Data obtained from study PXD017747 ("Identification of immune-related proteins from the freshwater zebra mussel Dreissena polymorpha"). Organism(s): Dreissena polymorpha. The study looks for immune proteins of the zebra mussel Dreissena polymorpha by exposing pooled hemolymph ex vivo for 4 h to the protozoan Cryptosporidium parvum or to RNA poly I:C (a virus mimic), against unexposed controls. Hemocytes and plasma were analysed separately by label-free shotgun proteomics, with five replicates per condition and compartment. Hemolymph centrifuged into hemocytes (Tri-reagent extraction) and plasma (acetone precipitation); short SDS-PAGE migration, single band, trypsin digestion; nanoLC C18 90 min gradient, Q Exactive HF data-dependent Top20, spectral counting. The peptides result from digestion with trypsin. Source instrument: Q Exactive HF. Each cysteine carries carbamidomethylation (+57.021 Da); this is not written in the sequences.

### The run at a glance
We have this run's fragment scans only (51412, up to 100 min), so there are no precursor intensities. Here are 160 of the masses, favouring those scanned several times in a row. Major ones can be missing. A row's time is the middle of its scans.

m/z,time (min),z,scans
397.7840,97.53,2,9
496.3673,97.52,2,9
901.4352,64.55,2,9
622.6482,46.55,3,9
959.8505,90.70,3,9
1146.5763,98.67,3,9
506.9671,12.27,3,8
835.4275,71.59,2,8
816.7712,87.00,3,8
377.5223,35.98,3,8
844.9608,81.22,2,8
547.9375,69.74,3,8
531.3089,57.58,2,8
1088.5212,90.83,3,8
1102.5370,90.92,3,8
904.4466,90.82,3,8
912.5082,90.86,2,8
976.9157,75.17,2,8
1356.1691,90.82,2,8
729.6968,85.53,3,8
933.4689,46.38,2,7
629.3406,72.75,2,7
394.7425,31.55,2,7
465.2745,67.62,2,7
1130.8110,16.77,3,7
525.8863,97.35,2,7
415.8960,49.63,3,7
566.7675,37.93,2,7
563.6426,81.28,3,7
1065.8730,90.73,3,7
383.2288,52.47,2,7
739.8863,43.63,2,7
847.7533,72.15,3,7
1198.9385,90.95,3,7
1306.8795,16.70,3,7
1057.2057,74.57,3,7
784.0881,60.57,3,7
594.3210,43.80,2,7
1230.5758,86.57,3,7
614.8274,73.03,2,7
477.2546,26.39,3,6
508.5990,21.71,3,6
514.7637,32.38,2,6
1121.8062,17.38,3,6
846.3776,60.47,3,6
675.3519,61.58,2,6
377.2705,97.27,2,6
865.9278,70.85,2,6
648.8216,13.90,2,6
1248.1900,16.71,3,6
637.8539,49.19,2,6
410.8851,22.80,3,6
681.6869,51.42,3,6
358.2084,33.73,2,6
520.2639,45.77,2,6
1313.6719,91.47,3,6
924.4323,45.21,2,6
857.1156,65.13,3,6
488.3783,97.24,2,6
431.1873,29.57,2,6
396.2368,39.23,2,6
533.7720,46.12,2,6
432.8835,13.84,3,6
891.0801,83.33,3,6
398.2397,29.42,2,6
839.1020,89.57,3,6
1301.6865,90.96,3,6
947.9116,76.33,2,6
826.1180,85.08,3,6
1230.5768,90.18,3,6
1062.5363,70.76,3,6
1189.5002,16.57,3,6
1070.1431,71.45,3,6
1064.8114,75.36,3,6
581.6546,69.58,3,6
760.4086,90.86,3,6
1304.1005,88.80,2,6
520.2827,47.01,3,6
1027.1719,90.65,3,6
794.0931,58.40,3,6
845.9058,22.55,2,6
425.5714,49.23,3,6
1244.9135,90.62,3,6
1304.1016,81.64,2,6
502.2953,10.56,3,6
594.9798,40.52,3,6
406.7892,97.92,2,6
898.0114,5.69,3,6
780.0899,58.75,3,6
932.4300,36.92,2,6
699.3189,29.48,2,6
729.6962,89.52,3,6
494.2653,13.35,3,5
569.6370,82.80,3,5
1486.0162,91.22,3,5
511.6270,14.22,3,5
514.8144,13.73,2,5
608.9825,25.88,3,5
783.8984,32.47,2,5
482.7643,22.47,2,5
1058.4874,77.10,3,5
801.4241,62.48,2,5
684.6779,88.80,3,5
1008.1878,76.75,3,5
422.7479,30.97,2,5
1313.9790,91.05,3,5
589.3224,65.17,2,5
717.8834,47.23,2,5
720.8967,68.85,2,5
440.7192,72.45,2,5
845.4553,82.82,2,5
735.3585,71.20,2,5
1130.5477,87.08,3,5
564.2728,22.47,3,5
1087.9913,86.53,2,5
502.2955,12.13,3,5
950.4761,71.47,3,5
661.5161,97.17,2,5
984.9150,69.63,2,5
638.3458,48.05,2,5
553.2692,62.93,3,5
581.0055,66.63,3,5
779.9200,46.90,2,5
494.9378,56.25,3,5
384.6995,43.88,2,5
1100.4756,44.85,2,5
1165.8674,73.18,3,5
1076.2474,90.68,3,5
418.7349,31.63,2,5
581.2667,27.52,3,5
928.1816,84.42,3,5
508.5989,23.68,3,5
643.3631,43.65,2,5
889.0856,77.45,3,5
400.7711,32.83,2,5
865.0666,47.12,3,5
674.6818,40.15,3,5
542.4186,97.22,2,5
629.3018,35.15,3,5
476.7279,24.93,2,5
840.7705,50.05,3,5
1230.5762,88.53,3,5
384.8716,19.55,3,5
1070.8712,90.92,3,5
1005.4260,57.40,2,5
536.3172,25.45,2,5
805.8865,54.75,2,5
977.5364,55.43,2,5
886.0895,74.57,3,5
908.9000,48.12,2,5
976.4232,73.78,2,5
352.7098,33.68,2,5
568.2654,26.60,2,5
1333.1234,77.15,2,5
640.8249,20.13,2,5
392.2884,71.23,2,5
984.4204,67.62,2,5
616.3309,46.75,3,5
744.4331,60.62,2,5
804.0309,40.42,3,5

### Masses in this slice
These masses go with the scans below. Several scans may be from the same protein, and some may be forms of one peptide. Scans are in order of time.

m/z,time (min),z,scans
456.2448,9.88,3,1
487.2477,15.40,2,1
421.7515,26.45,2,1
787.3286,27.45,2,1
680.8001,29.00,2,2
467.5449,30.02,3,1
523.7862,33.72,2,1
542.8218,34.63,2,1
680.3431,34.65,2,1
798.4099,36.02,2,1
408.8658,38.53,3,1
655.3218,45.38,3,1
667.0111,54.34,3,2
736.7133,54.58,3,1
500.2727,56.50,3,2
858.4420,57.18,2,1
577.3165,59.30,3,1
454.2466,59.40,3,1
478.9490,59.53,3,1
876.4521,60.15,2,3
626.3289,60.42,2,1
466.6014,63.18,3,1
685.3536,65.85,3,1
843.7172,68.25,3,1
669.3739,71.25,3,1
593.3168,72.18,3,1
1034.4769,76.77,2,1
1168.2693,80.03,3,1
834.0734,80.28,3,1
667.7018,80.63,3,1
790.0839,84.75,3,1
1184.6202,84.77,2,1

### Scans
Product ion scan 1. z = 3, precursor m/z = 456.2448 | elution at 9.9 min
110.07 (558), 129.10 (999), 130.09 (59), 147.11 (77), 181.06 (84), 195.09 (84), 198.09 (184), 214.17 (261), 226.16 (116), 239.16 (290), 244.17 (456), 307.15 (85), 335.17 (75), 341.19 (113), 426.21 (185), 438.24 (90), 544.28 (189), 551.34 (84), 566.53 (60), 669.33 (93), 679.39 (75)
Assigned peaks: 147.11 is y1 +K | 244.17 is y2 +P | 438.24 is y4 +GH | 679.39 is y7 +GAL | 544.28 is b5 | 129.10 is y1-H2O | 130.09 is y1-NH3 | 226.16 is y2-H2O | 307.15 is b6-H2O 2+ | 110.07 is immonium H
Assignment: RVSSNSGGALGHPK, 90%
Source protein: Zinc finger CHCC-type domain-containing protein (DPMN_035591, A0A9D4M7U7)

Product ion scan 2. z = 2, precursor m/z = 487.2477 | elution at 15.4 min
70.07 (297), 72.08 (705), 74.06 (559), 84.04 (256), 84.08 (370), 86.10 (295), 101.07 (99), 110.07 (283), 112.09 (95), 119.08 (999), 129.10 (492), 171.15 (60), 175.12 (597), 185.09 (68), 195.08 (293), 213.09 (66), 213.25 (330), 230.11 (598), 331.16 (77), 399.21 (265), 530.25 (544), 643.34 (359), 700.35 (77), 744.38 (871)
Assigned peaks: 175.12 is y1 +R | 399.21 is y3 +SH | 530.25 is y4 +M | 643.34 is y5 +L | 744.38 is y6 +T | 230.11 is b2 +TQ | 331.16 is b3 +T | 213.09 is b2-NH3 | 74.06 is a1 | 84.04 is immonium Q-NH3 | 86.10 is immonium L/I | 101.07 is immonium Q | 110.07 is immonium H | 112.09 is immonium R-NH3
Assignment: TQTLMSHR, 99%
Source protein: Uncharacterized protein (DPMN_125413, A0A9D4GY80)

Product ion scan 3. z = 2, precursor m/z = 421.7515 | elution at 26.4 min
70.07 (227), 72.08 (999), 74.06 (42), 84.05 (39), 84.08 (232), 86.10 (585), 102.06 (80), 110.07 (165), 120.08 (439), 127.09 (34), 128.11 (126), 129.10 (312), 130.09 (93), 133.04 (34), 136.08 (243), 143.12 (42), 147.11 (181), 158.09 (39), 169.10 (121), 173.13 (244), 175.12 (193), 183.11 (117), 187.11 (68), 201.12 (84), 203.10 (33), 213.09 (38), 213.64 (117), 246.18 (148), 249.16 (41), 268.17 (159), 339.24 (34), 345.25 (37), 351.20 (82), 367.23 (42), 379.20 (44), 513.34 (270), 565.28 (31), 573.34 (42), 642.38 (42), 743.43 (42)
Assigned peaks: 147.11 is y1 +K | 246.18 is y2 +V | 345.25 is y3 +V | 513.34 is y5 +PA | 642.38 is y6 +E | 743.43 is y7 +T | 201.12 is b2 +VT | 129.10 is y1-H2O | 130.09 is y1-NH3 | 183.11 is b2-H2O | 173.13 is a2 | 169.10 is internal PA | 268.17 is internal PAV | 367.23 is internal PAVV | 70.07 is immonium P | 72.08 is immonium V | 74.06 is immonium T | 84.05 is immonium E-H2O | 84.08 is immonium K-NH3 | 102.06 is immonium E
Assignment: VTEPAVVK, 99%
Source protein: Uncharacterized protein (DPMN_125413, A0A9D4GY80)

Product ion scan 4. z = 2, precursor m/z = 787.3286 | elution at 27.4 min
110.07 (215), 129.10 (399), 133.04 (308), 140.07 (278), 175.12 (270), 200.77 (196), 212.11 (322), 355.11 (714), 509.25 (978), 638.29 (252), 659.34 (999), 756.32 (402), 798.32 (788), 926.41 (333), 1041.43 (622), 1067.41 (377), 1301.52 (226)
Assigned peaks: no assignments
Assignment: unassigned

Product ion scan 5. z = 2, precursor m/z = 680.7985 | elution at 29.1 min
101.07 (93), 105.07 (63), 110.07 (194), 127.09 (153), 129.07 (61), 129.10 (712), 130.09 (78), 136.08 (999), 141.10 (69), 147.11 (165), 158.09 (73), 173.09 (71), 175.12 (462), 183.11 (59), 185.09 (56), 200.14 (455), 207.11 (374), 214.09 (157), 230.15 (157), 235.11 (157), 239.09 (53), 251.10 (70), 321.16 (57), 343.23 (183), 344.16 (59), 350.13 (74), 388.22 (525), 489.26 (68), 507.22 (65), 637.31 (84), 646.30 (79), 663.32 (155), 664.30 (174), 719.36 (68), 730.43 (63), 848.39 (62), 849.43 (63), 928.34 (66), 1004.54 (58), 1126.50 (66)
Assigned peaks: 147.11 is y1 +K | 388.22 is y4 +PSG | 489.26 is y5 +T | 719.36 is y7 +TE | 848.39 is y8 +E | 1126.50 is y10 +DY | 235.11 is b2 +YA | 350.13 is b3 +D | 129.10 is y1-H2O | 130.09 is y1-NH3 | 207.11 is a2 | 136.08 is immonium Y
Assignment: YADYETETPSGK, 99%
Source protein: Uncharacterized protein (DPMN_125413, A0A9D4GY80)

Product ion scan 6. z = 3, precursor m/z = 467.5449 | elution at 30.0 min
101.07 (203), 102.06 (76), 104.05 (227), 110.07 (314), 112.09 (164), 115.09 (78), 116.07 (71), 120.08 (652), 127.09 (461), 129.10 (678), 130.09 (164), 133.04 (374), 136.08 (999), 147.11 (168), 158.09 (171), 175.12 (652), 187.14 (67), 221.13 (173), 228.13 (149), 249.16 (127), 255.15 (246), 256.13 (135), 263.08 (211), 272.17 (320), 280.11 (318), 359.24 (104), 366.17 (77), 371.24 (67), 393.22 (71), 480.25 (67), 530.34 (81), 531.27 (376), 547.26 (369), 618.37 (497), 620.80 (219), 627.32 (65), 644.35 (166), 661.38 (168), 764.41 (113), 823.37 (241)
Assigned peaks: 175.12 is y1 +R | 272.17 is y2 +P | 531.27 is y4 +MQ | 823.37 is y6 +YE | 547.26 is y8 2+ +NR | 620.80 is y9 2+ +F | 158.09 is y1-NH3 | 255.15 is y2-NH3 | 133.04 is a1 | 280.11 is a2 | 101.07 is immonium Q | 102.06 is immonium E | 104.05 is immonium M | 112.09 is immonium R-NH3 | 120.08 is immonium F | 136.08 is immonium Y
Assignment: CFNRYEMQPR, 99%
Source protein: a variant or close relative of Metalloendopeptidase (DPMN_149958, A0A9D4FCS7)

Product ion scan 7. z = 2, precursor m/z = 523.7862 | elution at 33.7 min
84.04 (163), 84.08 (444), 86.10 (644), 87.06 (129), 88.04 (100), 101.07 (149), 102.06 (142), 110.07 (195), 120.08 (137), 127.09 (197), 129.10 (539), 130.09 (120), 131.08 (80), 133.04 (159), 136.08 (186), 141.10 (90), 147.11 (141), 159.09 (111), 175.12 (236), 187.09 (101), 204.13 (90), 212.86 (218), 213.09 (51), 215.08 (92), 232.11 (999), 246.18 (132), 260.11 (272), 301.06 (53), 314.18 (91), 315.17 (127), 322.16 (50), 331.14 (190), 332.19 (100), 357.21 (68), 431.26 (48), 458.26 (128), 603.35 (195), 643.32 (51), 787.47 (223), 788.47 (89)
Assigned peaks: 147.11 is y1 +K | 204.13 is y2 +G | 332.19 is y3 +Q | 431.26 is y4 +V | 603.35 is y6 +TA | 787.47 is y8 +AI | 260.11 is b2 +CV | 331.14 is b3 +A | 129.10 is y1-H2O | 130.09 is y1-NH3 | 314.18 is y3-H2O | 315.17 is y3-NH3 | 133.04 is a1 | 232.11 is a2 | 357.21 is internal AITA | 84.04 is immonium Q-NH3 | 84.08 is immonium K-NH3 | 86.10 is immonium L/I | 101.07 is immonium Q
Assignment: CVAITAVQGK, 99%
Source protein: Uncharacterized protein (DPMN_115292, A0A9D4KM63)

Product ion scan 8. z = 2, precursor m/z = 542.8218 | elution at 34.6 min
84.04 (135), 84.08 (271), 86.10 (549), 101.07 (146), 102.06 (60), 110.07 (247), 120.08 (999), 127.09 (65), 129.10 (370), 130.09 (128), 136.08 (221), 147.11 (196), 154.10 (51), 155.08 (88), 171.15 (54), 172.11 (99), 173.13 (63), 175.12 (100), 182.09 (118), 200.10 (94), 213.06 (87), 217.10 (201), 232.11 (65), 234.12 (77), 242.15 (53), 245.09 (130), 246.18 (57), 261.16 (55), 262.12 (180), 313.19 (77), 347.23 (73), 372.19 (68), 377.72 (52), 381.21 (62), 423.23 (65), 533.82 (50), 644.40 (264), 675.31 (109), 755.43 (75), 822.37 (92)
Assigned peaks: 147.11 is y1 +K | 246.18 is y2 +V | 347.23 is y3 +T | 644.40 is y6 +PTV | 200.10 is b2 +QA | 313.19 is b3 +I | 129.10 is y1-H2O | 130.09 is y1-NH3 | 755.43 is y7-NH3 | 377.72 is y7-H2O 2+ | 182.09 is b2-H2O | 423.23 is b4-H2O | 101.07 is a1 | 172.11 is a2 | 533.82 is precursor-H2O 2+ | 84.04 is immonium Q-NH3 | 84.08 is immonium K-NH3 | 86.10 is immonium L/I
Assignment: QAIQPTVTVK, 99%
Source protein: Uncharacterized protein (DPMN_125413, A0A9D4GY80)

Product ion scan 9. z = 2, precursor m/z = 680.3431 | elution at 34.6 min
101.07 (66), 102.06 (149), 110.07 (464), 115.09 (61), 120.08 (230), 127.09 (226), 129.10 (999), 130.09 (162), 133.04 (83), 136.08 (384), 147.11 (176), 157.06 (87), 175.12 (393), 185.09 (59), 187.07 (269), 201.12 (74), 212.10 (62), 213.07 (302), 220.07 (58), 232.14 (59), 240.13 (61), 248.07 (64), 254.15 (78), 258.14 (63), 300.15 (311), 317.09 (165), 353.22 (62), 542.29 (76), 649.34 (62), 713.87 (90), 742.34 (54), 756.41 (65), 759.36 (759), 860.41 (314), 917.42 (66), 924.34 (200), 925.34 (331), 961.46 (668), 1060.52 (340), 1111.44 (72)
Assigned peaks: 175.12 is y1 +R | 759.36 is y6 | 860.41 is y7 +T | 961.46 is y8 +T | 1060.52 is y9 +V | 187.07 is b2 +EG | 300.15 is b3 +I | 742.34 is y6-NH3 | 102.06 is a1 | 101.07 is immonium Q
Assignment: EGIVTTPEQETR, 90%
Source protein: Uncharacterized protein (DPMN_191617, A0A9D3Y5I0)

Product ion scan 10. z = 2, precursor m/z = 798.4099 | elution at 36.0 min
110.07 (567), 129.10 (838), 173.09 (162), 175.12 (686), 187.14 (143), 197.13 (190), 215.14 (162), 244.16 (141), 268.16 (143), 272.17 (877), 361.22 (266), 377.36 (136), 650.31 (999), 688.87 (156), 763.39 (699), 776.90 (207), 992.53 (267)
Assigned peaks: no assignments
Assignment: no reliable match

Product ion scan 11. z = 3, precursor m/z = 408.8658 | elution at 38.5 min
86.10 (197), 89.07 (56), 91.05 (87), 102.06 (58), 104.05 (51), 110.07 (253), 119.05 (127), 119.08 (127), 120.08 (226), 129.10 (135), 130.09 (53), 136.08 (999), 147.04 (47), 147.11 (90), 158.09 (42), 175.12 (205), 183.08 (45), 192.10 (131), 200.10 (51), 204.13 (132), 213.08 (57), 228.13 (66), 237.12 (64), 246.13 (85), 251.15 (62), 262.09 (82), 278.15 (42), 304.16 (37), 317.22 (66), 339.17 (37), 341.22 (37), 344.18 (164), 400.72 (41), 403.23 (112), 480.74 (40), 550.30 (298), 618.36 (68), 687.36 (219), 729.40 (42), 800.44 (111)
Assigned peaks: 175.12 is y1 +R | 304.16 is y2 +E | 403.23 is y3 +V | 550.30 is y4 +F | 687.36 is y5 +H | 344.18 is y5 2+ | 800.44 is y6 +L | 400.72 is y6 2+ | 480.74 is y7 2+ +C | 158.09 is y1-NH3 | 237.12 is a2 | 251.15 is internal LH | 262.09 is internal TC | 86.10 is immonium L/I | 102.06 is immonium E | 110.07 is immonium H | 120.08 is immonium F | 136.08 is immonium Y
Assignment: YTCLHFVER, 99%
Source protein: Metalloendopeptidase (DPMN_149958, A0A9D4FCS7)

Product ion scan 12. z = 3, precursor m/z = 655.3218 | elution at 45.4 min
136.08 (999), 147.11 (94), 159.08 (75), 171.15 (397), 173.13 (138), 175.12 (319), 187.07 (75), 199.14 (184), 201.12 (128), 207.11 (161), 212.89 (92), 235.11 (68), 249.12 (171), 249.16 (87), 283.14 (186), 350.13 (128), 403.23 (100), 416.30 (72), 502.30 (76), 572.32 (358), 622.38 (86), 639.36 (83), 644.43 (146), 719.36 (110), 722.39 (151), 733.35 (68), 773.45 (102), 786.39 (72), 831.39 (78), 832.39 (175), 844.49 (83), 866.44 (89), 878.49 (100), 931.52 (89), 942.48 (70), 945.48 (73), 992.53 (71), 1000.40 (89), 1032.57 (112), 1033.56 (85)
Assigned peaks: 175.12 is y1 +R | 403.23 is y3 +ID | 502.30 is y4 +V | 639.36 is y5 +H | 786.39 is y6 +M[Oxidation] | 942.48 is y8 +GV | 199.14 is b2 +VV | 722.39 is y6-CH4SO | 878.49 is y8-CH4SO | 992.53 is y9-CH4SO | 171.15 is a2 | 350.13 is internal YAD | 136.08 is immonium Y
Assignment: VVYADASTTNGVM[Oxidation]HVIDR, 90%
Source protein: FAS1 domain-containing protein (DPMN_120420, A0A9D4GN94)

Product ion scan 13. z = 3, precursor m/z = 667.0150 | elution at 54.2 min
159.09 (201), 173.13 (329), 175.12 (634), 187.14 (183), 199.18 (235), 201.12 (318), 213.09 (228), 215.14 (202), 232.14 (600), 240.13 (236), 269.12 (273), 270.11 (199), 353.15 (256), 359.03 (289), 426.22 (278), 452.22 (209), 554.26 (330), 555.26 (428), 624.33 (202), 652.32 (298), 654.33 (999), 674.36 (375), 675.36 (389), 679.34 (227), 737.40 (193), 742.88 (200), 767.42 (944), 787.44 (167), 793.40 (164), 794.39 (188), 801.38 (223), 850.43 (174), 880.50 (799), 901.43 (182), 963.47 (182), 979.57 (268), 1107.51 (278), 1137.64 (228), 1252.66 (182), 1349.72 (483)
Assigned peaks: 175.12 is y1 +R | 426.22 is y3 +NH | 555.26 is y4 +E | 654.33 is y5 +V | 767.42 is y6 +I | 880.50 is y7 +L | 979.57 is y8 +V | 1137.64 is y10 +GT | 1252.66 is y11 +D | 1349.72 is y12 +P | 675.36 is y12 2+ | 201.12 is b2 +LS | 240.13 is b3-H2O | 173.13 is a2 | 213.09 is internal PD | 270.11 is internal PDG
Assignment: LSGTQYPDGTVLIVENHR, 99%
Source protein: Metalloendopeptidase (DPMN_149958, A0A9D4FCS7)

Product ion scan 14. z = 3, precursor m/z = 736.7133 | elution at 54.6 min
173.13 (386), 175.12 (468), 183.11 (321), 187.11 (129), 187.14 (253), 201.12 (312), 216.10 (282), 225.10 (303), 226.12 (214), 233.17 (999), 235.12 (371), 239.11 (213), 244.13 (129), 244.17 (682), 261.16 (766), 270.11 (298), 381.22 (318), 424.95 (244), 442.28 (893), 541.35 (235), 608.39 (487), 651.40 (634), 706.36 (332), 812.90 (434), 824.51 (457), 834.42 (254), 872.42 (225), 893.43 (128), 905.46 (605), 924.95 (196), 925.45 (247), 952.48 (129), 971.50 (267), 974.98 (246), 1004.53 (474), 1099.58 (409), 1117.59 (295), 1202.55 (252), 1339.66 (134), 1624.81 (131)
Assigned peaks: 1339.66 is y10 | 1624.81 is y13 +GLD | 812.90 is y13 2+ | 924.95 is y15 2+ +SH | 261.16 is b2 +LF | 893.43 is b15 2+ | 974.98 is b16 2+ +Y | 952.48 is y7-NH3 | 872.42 is y14-H2O 2+ | 233.17 is a2 | 925.45 is y15 2+ M+1
Assignment: LFVSHGLDQNQQFRDYIK, 90%
Source protein: Uncharacterized protein (DPMN_115292, A0A9D4KM63)

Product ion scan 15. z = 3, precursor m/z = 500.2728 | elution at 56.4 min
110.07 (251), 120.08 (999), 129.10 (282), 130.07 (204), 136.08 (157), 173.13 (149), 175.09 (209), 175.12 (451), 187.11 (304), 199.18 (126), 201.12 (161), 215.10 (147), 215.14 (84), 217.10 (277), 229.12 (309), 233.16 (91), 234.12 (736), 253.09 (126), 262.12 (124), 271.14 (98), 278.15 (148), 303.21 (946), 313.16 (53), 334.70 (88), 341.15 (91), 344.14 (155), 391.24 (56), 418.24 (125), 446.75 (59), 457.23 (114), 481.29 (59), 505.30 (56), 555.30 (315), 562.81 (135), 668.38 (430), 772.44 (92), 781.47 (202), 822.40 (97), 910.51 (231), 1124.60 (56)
Assigned peaks: 175.12 is y1 +R | 303.21 is y2 +K | 418.24 is y3 +D | 555.30 is y4 +H | 278.15 is y4 2+ | 668.38 is y5 +L | 334.70 is y5 2+ | 781.47 is y6 +I | 391.24 is y6 2+ | 910.51 is y7 +E | 505.30 is y8 2+ +V | 1124.60 is y9 +D | 562.81 is y9 2+ | 262.12 is b2 +NF | 446.75 is y7-H2O 2+ | 234.12 is a2 | 187.11 is internal DV-CO | 201.12 is internal LD-CO | 215.10 is internal DV | 229.12 is internal LD | 253.09 is internal HD | 344.14 is internal DVE | 457.23 is internal LDVE | 110.07 is immonium H | 120.08 is immonium F
Assignment: NFLDVEILHDKR, 99%
Source protein: Uncharacterized protein (DPMN_034382, A0A9D4M7G5)

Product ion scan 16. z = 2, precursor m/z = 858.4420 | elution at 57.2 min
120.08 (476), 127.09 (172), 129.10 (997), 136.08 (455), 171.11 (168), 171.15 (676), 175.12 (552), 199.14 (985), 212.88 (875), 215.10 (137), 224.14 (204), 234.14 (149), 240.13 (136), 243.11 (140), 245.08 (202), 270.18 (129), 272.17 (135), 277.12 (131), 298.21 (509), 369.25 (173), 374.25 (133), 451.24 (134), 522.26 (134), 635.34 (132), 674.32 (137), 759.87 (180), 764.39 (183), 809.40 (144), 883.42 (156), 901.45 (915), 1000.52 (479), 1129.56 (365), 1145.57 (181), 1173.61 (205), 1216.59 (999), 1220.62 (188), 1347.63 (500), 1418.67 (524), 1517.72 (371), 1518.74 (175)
Assigned peaks: 175.12 is y1 +R | 272.17 is y2 +P | 522.26 is y4 +YS | 764.39 is y6 +EL | 901.45 is y7 +H | 1000.52 is y8 +V | 1129.56 is y9 +E | 1216.59 is y10 +S | 1347.63 is y11 +M | 674.32 is y11 2+ | 1418.67 is y12 +A | 1517.72 is y13 +V | 199.14 is b2 +VV | 298.21 is b3 +V | 369.25 is b4 +A | 171.15 is a2 | 171.11 is internal VA | 270.18 is internal VVA | 136.08 is immonium Y
Assignment: VVVAMSEVHELYSPR, 99%
Source protein: Uncharacterized protein (DPMN_115292, A0A9D4KM63)

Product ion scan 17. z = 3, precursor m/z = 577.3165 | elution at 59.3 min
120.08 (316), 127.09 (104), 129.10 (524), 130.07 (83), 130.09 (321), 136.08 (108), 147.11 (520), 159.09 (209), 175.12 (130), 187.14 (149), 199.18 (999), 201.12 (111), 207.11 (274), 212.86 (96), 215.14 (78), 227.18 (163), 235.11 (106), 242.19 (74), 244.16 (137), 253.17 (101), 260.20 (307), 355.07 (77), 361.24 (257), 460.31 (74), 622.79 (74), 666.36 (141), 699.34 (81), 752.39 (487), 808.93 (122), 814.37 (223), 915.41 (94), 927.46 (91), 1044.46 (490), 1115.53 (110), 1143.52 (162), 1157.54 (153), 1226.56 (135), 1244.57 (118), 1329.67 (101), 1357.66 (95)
Assigned peaks: 147.11 is y1 +K | 260.20 is y2 +L | 361.24 is y3 +T | 460.31 is y4 +V | 666.36 is y12 2+ | 752.39 is y14 2+ +GD | 808.93 is y15 2+ +L | 227.18 is b2 +LL | 129.10 is y1-H2O | 130.09 is y1-NH3 | 242.19 is y2-H2O | 199.18 is a2 | 187.14 is internal TL-CO | 201.12 is internal VT | 215.14 is internal TL
Assignment: LLGDALRADDTEVTLK, 90%
Source protein: Signal transducer and activator of transcription (DPMN_153371, A0A9D4FPU1)

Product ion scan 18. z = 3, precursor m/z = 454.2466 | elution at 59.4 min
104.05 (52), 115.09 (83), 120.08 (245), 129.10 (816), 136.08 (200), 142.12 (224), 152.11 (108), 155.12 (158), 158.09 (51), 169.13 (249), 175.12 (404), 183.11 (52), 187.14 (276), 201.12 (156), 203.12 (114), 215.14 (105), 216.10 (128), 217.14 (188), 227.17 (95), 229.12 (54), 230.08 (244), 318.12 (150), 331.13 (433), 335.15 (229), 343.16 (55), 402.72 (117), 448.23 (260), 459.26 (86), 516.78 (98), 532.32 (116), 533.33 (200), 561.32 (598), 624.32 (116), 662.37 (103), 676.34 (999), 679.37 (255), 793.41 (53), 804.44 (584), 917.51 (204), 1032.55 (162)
Assigned peaks: 175.12 is y1 +R | 335.15 is y2 +C | 448.23 is y3 +L | 561.32 is y4 +L | 676.34 is y5 +D | 804.44 is y6 +K | 402.72 is y6 2+ | 917.51 is y7 +L | 459.26 is y7 2+ | 1032.55 is y8 +D | 516.78 is y8 2+ | 624.32 is y10 2+ +TN | 215.14 is b2 +LT | 158.09 is y1-NH3 | 318.12 is y2-NH3 | 187.14 is a2 | 201.12 is internal DL-CO | 216.10 is internal TN | 227.17 is internal LL | 229.12 is internal DL | 230.08 is internal ND | 331.13 is internal TND | 343.16 is internal NDL
Assignment: LTNDLKDLLCR, 99%
Source protein: Signal transducer and activator of transcription (DPMN_153371, A0A9D4FPU1)

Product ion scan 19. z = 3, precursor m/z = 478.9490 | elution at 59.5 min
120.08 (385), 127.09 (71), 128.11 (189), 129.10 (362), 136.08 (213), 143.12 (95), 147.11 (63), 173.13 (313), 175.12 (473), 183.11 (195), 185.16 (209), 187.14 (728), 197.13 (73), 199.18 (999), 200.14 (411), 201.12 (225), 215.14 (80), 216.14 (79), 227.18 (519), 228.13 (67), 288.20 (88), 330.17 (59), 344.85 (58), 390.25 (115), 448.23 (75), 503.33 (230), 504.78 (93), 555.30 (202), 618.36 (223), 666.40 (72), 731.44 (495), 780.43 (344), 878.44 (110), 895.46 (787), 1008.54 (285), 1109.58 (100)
Assigned peaks: 175.12 is y1 +R | 390.25 is y3 +SK | 503.33 is y4 +I | 666.40 is y5 +Y | 780.43 is y6 +N | 895.46 is y7 +D | 448.23 is y7 2+ | 1008.54 is y8 +I | 504.78 is y8 2+ | 1109.58 is y9 +T | 555.30 is y9 2+ | 227.18 is b2 +LL | 878.44 is y7-NH3 | 199.18 is a2 | 173.13 is internal VT-CO | 183.11 is internal VT-H2O | 187.14 is internal TI-CO | 197.13 is internal TI-H2O | 201.12 is internal VT | 215.14 is internal TI | 216.14 is internal SK | 136.08 is immonium Y
Assignment: LLVTIDNYISKR, 99%
Source protein: Nuclear cap-binding protein subunit 1 (DPMN_048232, A0A9D4DB79)

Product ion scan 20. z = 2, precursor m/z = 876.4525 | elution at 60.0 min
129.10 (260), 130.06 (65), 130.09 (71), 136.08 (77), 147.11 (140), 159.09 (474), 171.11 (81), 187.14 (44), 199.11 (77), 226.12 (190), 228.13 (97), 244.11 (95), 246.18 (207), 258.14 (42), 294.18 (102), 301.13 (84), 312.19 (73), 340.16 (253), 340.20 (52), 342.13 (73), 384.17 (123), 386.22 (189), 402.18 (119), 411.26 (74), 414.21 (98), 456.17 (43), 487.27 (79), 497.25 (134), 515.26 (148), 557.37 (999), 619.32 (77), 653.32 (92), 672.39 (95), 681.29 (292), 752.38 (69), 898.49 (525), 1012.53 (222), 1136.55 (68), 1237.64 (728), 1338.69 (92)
Assigned peaks: no assignments
Assignment: not identified

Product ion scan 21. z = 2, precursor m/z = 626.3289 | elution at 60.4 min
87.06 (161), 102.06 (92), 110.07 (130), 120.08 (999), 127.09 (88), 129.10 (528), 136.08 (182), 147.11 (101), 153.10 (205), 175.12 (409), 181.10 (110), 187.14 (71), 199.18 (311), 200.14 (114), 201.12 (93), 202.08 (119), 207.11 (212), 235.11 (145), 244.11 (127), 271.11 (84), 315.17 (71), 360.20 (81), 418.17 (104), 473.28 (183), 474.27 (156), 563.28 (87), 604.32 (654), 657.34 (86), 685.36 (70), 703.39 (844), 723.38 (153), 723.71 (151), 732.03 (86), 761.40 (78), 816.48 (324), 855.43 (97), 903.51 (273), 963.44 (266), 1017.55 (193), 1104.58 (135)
Assigned peaks: 175.12 is y1 +R | 360.20 is y3 +NA | 473.28 is y4 +L | 604.32 is y5 +M | 703.39 is y6 +V | 816.48 is y7 +L | 903.51 is y8 +S | 1017.55 is y9 +N | 1104.58 is y10 +S | 235.11 is b2 +FS | 418.17 is b4-H2O | 207.11 is a2 | 201.12 is internal SL | 202.08 is internal SN | 315.17 is internal NSL | 87.06 is immonium N | 120.08 is immonium F
Assignment: FSNSLVMLNAR, 99%
Source protein: Uncharacterized protein (DPMN_072742, A0A9D4HCS7)

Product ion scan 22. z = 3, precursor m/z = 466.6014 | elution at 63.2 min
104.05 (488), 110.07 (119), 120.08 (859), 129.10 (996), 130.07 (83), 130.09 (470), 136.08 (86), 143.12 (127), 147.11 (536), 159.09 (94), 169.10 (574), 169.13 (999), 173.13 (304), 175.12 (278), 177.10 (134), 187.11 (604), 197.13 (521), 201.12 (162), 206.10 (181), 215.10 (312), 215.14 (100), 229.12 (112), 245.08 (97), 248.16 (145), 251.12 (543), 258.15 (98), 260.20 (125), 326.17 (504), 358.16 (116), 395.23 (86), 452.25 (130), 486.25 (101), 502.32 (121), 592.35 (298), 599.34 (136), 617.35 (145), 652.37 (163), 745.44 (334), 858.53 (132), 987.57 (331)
Assigned peaks: 147.11 is y1 +K | 260.20 is y2 +L | 502.32 is y4 +EL | 617.35 is y5 +D | 745.44 is y6 +K | 858.53 is y7 +I | 987.57 is y8 +E | 592.35 is y10 2+ +PV | 215.10 is b2 +VD | 129.10 is y1-H2O | 130.09 is y1-NH3 | 599.34 is y5-H2O | 187.11 is a2 | 326.17 is internal PVE | 358.16 is internal DEL | 486.25 is internal EIKD
Assignment: VDPVEIKDELLK, 99%
Source protein: Uncharacterized protein (DPMN_086726, A0A9D4QVG2)

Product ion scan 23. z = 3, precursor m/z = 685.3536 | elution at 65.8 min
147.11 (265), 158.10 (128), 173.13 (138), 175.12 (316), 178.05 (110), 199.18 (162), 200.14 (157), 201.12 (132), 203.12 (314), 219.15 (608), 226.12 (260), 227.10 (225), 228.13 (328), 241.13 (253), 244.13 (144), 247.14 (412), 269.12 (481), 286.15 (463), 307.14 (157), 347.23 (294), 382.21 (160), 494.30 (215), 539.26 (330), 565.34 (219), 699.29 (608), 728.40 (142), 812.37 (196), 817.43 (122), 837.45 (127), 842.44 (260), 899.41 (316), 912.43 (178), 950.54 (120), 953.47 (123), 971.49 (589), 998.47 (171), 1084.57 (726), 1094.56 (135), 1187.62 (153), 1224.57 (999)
Assigned peaks: 175.12 is y1 +R | 539.26 is y5 | 699.29 is y6 +C | 812.37 is y7 +I | 899.41 is y8 +S | 998.47 is y9 +V | 1224.57 is y11 +PE | 247.14 is b2 +VF | 219.15 is a2
Assignment: VFINLDKPEVSICGYSGR, 90%
Source protein: Zinc finger CHCC-type domain-containing protein (DPMN_035591, A0A9D4M7U7)

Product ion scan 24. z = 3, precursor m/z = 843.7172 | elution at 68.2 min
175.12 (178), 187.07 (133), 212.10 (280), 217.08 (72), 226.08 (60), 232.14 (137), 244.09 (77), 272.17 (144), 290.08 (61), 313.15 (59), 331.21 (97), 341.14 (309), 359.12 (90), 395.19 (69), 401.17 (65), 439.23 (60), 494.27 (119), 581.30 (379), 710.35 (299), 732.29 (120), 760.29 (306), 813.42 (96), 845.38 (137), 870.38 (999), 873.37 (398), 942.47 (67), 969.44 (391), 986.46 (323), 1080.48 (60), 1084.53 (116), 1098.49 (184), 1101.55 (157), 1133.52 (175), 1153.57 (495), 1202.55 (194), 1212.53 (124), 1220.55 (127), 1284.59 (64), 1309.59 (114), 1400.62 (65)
Assigned peaks: 175.12 is y1 +R | 232.14 is y2 +G | 331.21 is y3 +V | 494.27 is y4 +Y | 581.30 is y5 +S | 710.35 is y6 +E | 870.38 is y7 +C | 969.44 is y8 +V | 1098.49 is y9 +E | 1212.53 is y10 +N | 1309.59 is y11 +P | 217.08 is b2 +TD | 760.29 is b6 | 873.37 is b7 +I | 986.46 is b8 +I | 1133.52 is b9 +F | 1220.55 is b10 +S | 1080.48 is y9-H2O | 1202.55 is b10-H2O | 732.29 is a6 | 845.38 is a7 | 212.10 is internal PN | 244.09 is internal DQ | 290.08 is internal CE | 341.14 is internal PNE
Assignment: TDQYDHIIFSPNEVCESYVGR, 99%
Source protein: Metalloendopeptidase (DPMN_149958, A0A9D4FCS7)
Likely co-fragmented peptide: GEVDMPNEFNIYTR [z=2] - 187.07 is b2 | 401.17 is b4 | 439.23 is y3 | 813.42 is y6 | 942.47 is y7 | 1153.57 is y9

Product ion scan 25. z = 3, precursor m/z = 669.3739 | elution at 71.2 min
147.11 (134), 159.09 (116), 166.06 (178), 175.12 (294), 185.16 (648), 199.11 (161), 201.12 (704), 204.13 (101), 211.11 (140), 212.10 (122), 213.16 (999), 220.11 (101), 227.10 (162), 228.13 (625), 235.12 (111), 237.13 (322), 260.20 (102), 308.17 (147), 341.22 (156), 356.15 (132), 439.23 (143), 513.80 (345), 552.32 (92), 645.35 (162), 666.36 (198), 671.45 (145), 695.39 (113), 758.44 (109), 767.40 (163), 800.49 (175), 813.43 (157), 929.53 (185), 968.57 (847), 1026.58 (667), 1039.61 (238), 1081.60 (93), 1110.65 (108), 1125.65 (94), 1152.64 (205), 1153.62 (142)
Assigned peaks: 175.12 is y1 +R | 645.35 is y5 | 758.44 is y6 +I | 968.57 is y8 +PI | 1039.61 is y9 +A | 1110.65 is y10 +A | 228.13 is b2 +VQ | 341.22 is b3 +L | 211.11 is b2-NH3 | 308.17 is internal HVA | 159.09 is immonium W
Assignment: VQLWGPTNAAPIIYHVAR, 90%
Source protein: Copine-3 (DPMN_171158, A0A9D4E171)

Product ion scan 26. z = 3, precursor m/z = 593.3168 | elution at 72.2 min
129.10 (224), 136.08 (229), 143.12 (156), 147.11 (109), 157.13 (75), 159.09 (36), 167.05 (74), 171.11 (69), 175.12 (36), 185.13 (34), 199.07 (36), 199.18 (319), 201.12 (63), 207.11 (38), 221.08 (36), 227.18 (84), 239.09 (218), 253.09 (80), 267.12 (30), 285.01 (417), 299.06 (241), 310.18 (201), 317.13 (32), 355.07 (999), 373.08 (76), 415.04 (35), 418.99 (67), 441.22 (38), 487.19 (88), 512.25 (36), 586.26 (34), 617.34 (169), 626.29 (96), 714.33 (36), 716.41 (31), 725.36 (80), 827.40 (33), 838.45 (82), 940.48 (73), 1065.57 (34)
Assigned peaks: 147.11 is y1 +K | 310.18 is y2 +Y | 441.22 is y3 +M | 512.25 is y4 +A | 626.29 is y5 +N | 725.36 is y6 +V | 838.45 is y7 +I | 1065.57 is y9 +VQ | 227.18 is b2 +LL | 940.48 is b8 | 129.10 is y1-H2O | 199.18 is a2 | 317.13 is internal NAM | 487.19 is internal SFHD | 136.08 is immonium Y
Assignment: LLSFHDVQIVNAMYK, 99%
Source protein: Metalloendopeptidase (DPMN_149958, A0A9D4FCS7)

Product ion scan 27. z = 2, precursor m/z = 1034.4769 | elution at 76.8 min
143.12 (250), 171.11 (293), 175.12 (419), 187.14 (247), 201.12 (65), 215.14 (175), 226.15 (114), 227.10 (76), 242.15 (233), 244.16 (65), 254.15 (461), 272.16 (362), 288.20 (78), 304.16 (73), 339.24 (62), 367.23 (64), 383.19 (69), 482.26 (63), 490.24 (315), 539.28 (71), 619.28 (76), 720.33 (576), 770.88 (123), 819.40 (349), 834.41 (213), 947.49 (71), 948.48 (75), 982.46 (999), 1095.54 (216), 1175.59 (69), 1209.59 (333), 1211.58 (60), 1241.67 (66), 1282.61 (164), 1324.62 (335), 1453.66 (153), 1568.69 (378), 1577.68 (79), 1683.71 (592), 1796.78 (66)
Assigned peaks: 175.12 is y1 +R | 304.16 is y2 +E | 490.24 is y3 +W | 619.28 is y4 +E | 720.33 is y5 +T | 819.40 is y6 +V | 982.46 is y7 +Y | 1095.54 is y8 +I | 1209.59 is y9 +N | 1324.62 is y10 +D | 1453.66 is y11 +E | 1568.69 is y12 +D | 1683.71 is y13 +D | 1796.78 is y14 +I | 171.11 is b2 +GL | 272.16 is b3 +T | 254.15 is b3-H2O | 367.23 is b4-H2O | 482.26 is b5-H2O | 143.12 is a2 | 244.16 is a3 | 187.14 is internal LT-CO | 201.12 is internal VT | 215.14 is internal LT
Assignment: GLTIDDEDNIYVTEWER, 99%
Source protein: Uncharacterized protein (DPMN_125413, A0A9D4GY80)

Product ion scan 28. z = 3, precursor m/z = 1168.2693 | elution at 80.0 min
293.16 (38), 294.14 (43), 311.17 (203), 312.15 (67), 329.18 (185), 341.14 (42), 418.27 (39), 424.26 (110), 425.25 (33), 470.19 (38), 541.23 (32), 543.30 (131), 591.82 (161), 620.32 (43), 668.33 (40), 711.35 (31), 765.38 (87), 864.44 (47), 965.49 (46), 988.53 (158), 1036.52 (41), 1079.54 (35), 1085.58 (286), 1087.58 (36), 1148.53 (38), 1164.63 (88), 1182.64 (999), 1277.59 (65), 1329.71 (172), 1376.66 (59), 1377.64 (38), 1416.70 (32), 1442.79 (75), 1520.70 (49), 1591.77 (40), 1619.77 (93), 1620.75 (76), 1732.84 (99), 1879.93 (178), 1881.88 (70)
Assigned peaks: 418.27 is y4 | 620.32 is y6 +SD | 988.53 is y10 | 1085.58 is y11 +P | 543.30 is y11 2+ | 1182.64 is y12 +P | 591.82 is y12 2+ | 1329.71 is y13 +F | 1442.79 is y14 +L | 329.18 is b3 +QVT | 1164.63 is y12-H2O | 311.17 is b3-H2O | 312.15 is b3-NH3 | 424.26 is b4-H2O | 765.38 is b7-NH3 | 341.14 is internal PDQ | 470.19 is internal PDQE | 541.23 is internal PDQEA
Assignment: QVTLPDQEASNGVIHEVSGVLFPPPGTISDVTAK, 60%; or none of these, 40%
Source protein: FAS1 domain-containing protein (DPMN_120420, A0A9D4GN94), if the peptide is right

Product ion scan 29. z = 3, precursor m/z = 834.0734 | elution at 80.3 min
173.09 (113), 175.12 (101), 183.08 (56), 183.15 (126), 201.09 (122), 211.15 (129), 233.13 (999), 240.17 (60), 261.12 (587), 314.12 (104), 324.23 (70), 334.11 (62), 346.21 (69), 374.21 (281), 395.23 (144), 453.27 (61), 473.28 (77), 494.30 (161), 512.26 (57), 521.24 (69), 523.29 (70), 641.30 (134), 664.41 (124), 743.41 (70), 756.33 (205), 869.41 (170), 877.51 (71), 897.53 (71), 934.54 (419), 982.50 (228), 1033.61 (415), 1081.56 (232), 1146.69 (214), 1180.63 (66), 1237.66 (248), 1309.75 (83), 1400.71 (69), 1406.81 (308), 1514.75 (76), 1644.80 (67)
Assigned peaks: 175.12 is y1 +R | 512.26 is y4 +AHE | 641.30 is y5 +E | 756.33 is y6 +D | 869.41 is y7 +L | 982.50 is y8 +L | 1081.56 is y9 +V | 1180.63 is y10 +V | 1237.66 is y11 +G | 1400.71 is y12 +Y | 1514.75 is y13 +N | 201.09 is b2 +EA | 183.08 is b2-H2O | 314.12 is b3-H2O | 173.09 is a2 | 324.23 is internal PLL | 334.11 is internal MSD | 453.27 is internal PLLE
Assignment: EAMSDPLLENYGVVLLDEAHER, 99%
Source protein: RNA helicase (DPMN_098308, A0A9D4LDF8)

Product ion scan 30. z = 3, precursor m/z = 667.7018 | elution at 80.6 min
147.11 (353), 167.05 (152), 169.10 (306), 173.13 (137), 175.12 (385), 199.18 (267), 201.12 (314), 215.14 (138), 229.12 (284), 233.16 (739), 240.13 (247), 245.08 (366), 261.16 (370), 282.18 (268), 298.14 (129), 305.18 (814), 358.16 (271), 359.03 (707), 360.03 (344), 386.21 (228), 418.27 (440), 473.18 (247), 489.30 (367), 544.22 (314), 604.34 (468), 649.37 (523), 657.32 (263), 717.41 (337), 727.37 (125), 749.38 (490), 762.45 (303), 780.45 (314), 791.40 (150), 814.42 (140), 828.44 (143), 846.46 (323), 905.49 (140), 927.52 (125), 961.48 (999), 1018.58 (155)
Assigned peaks: 147.11 is y1 +K | 305.18 is y3 +GT | 418.27 is y4 +I | 489.30 is y5 +A | 604.34 is y6 +D | 717.41 is y7 +L | 846.46 is y8 +E | 961.48 is y9 +D | 386.21 is b3 +EKQ | 780.45 is b7 | 927.52 is b8 +F | 201.12 is y4-NH3 2+ | 828.44 is y8-H2O | 240.13 is b2-H2O | 649.37 is b6-H2O | 762.45 is b7-H2O | 169.10 is internal PA | 229.12 is internal ID | 233.16 is internal IF-CO | 245.08 is internal DE | 261.16 is internal IF | 282.18 is internal PAI | 358.16 is internal IDE
Assignment: EKQPAIIFIDELDAIGTK, 99%
Source protein: AAA+ ATPase domain-containing protein (DPMN_110236, A0A9D4KC81)

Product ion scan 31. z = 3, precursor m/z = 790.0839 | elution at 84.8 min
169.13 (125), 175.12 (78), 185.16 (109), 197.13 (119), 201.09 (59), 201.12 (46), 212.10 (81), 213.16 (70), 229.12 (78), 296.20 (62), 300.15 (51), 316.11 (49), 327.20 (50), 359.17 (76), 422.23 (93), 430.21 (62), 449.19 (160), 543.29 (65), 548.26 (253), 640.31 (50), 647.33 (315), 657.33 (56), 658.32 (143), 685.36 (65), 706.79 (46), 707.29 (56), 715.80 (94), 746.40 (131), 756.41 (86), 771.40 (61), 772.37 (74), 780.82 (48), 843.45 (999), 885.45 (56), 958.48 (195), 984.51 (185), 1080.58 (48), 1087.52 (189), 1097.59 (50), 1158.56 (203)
Assigned peaks: 175.12 is y1 +R | 449.19 is y3 +CN | 548.26 is y4 +V | 647.33 is y5 +V | 746.40 is y6 +V | 843.45 is y7 +P | 422.23 is y7 2+ | 958.48 is y8 +D | 1087.52 is y9 +E | 1158.56 is y10 +A | 213.16 is b2 +LV | 327.20 is b3 +N | 685.36 is b6 +PNF | 756.41 is b7 +A | 984.51 is b9 +ID | 1097.59 is b10 +L | 1080.58 is b10-NH3 | 185.16 is a2 | 169.13 is internal PV-CO | 197.13 is internal PV | 201.09 is internal AE | 201.12 is internal ID-CO | 212.10 is internal NP | 229.12 is internal ID | 296.20 is internal PVV | 300.15 is internal AID | 316.11 is internal AED | 359.17 is internal PNF | 430.21 is internal PNFA | 543.29 is internal PNFAI | 658.32 is internal PNFAID
Assignment: LVNPNFAIDLIAEDPVVVCNR, 99%
Source protein: Zinc finger CHCC-type domain-containing protein (DPMN_035591, A0A9D4M7U7)

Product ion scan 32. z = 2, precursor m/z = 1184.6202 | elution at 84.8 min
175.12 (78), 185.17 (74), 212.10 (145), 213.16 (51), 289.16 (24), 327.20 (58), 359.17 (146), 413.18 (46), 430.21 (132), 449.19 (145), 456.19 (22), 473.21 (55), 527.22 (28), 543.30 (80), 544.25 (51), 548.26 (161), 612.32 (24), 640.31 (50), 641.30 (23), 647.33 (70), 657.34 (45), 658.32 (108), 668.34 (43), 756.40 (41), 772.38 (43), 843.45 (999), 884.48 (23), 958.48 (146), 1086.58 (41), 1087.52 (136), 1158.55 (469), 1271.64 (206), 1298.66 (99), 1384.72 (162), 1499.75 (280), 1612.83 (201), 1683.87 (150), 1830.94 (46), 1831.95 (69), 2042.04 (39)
Same neutral mass as scan 31, in a different charge state and at about the same time. The peaks in common include scan 31's y1, y3, y4, y5, y7, y8, y9 and y10.
Assigned peaks: 175.12 is y1 +R | 289.16 is y2 +N | 449.19 is y3 +C | 548.26 is y4 +V | 647.33 is y5 +V | 843.45 is y7 +PV | 958.48 is y8 +D | 1087.52 is y9 +E | 1158.55 is y10 +A | 1271.64 is y11 +I | 1384.72 is y12 +L | 1499.75 is y13 +D | 1612.83 is y14 +I | 1683.87 is y15 +A | 1830.94 is y16 +F | 2042.04 is y18 +PN | 213.16 is b2 +LV | 327.20 is b3 +N | 756.40 is b7 | 668.34 is b6-NH3 | 185.17 is a2 | 212.10 is internal NP | 359.17 is internal PNF | 430.21 is internal PNFA | 473.21 is internal NPNF | 543.30 is internal PNFAI | 658.32 is internal PNFAID | 1831.95 is y16 M+1
Assignment: LVNPNFAIDLIAEDPVVVCNR, 99%
Source protein: Zinc finger CHCC-type domain-containing protein (DPMN_035591, A0A9D4M7U7)

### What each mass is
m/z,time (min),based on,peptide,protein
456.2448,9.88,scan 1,RVSSNSGGALGHPK,Zinc finger CHCC-type domain-containing protein (A0A9D4M7U7)
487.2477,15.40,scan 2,TQTLMSHR,Uncharacterized protein (A0A9D4GY80)
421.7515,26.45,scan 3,VTEPAVVK,Uncharacterized protein (A0A9D4GY80)
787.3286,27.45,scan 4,unknown,-
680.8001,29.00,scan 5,YADYETETPSGK,Uncharacterized protein (A0A9D4GY80)
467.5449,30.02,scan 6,CFNRYEMQPR,a variant or close relative of Metalloendopeptidase (A0A9D4FCS7)
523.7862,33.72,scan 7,CVAITAVQGK,Uncharacterized protein (A0A9D4KM63)
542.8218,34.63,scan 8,QAIQPTVTVK,Uncharacterized protein (A0A9D4GY80)
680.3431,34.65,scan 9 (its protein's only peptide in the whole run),EGIVTTPEQETR,Uncharacterized protein (A0A9D3Y5I0) (rests on one peptide)
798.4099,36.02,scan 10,unknown,-
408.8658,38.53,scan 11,YTCLHFVER,Metalloendopeptidase (A0A9D4FCS7)
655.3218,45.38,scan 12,VVYADASTTNGVM[Oxidation]HVIDR,FAS1 domain-containing protein (A0A9D4GN94)
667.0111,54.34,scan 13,LSGTQYPDGTVLIVENHR,Metalloendopeptidase (A0A9D4FCS7)
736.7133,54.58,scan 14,LFVSHGLDQNQQFRDYIK,Uncharacterized protein (A0A9D4KM63)
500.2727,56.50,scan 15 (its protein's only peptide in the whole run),NFLDVEILHDKR,Uncharacterized protein (A0A9D4M7G5) (rests on one peptide)
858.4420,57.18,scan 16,VVVAMSEVHELYSPR,Uncharacterized protein (A0A9D4KM63)
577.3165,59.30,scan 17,LLGDALRADDTEVTLK,Signal transducer and activator of transcription (A0A9D4FPU1)
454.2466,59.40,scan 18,LTNDLKDLLCR,Signal transducer and activator of transcription (A0A9D4FPU1)
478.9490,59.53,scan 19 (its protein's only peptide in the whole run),LLVTIDNYISKR,Nuclear cap-binding protein subunit 1 (A0A9D4DB79) (rests on one peptide)
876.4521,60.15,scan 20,unknown,-
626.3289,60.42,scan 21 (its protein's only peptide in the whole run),FSNSLVMLNAR,Uncharacterized protein (A0A9D4HCS7) (rests on one peptide)
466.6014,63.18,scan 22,VDPVEIKDELLK,Uncharacterized protein (A0A9D4QVG2)
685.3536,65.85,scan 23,VFINLDKPEVSICGYSGR,Zinc finger CHCC-type domain-containing protein (A0A9D4M7U7)
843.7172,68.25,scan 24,TDQYDHIIFSPNEVCESYVGR,Metalloendopeptidase (A0A9D4FCS7)
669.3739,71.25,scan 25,VQLWGPTNAAPIIYHVAR,Copine-3 (A0A9D4E171)
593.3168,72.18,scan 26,LLSFHDVQIVNAMYK,Metalloendopeptidase (A0A9D4FCS7)
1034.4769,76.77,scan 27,GLTIDDEDNIYVTEWER,Uncharacterized protein (A0A9D4GY80)
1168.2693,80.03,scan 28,QVTLPDQEASNGVIHEVSGVLFPPPGTISDVTAK (uncertain),"FAS1 domain-containing protein (A0A9D4GN94), if the peptide is right"
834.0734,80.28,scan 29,EAMSDPLLENYGVVLLDEAHER,RNA helicase (A0A9D4LDF8)
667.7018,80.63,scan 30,EKQPAIIFIDELDAIGTK,AAA+ ATPase domain-containing protein (A0A9D4KC81)
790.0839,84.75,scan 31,LVNPNFAIDLIAEDPVVVCNR,Zinc finger CHCC-type domain-containing protein (A0A9D4M7U7)
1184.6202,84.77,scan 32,LVNPNFAIDLIAEDPVVVCNR,Zinc finger CHCC-type domain-containing protein (A0A9D4M7U7)

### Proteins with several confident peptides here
- Scans 1, 23, 31 and 32: 3 peptides of Zinc finger CHCC-type domain-containing protein (DPMN_035591, A0A9D4M7U7). These scans cover residues 62-82 and 84-115 of its 146 residues.
- Scans 2, 3, 5, 8 and 27: 5 peptides of Uncharacterized protein (DPMN_125413, A0A9D4GY80). These scans cover residues 263-274, 669-685, 698-705, 812-819 and 862-871 of its 1196 residues.
- Scans 6, 11, 13, 24 and 26: 5 peptides of Metalloendopeptidase (DPMN_149958, A0A9D4FCS7) or of its close relatives.
- Scans 7, 14 and 16: 3 peptides of Uncharacterized protein (DPMN_115292, A0A9D4KM63). These scans cover residues 140-149, 271-285 and 296-313 of its 319 residues.
- Scans 17 and 18: 2 peptides of Signal transducer and activator of transcription (DPMN_153371, A0A9D4FPU1). These scans cover residues 332-342 and 558-573 of its 1093 residues.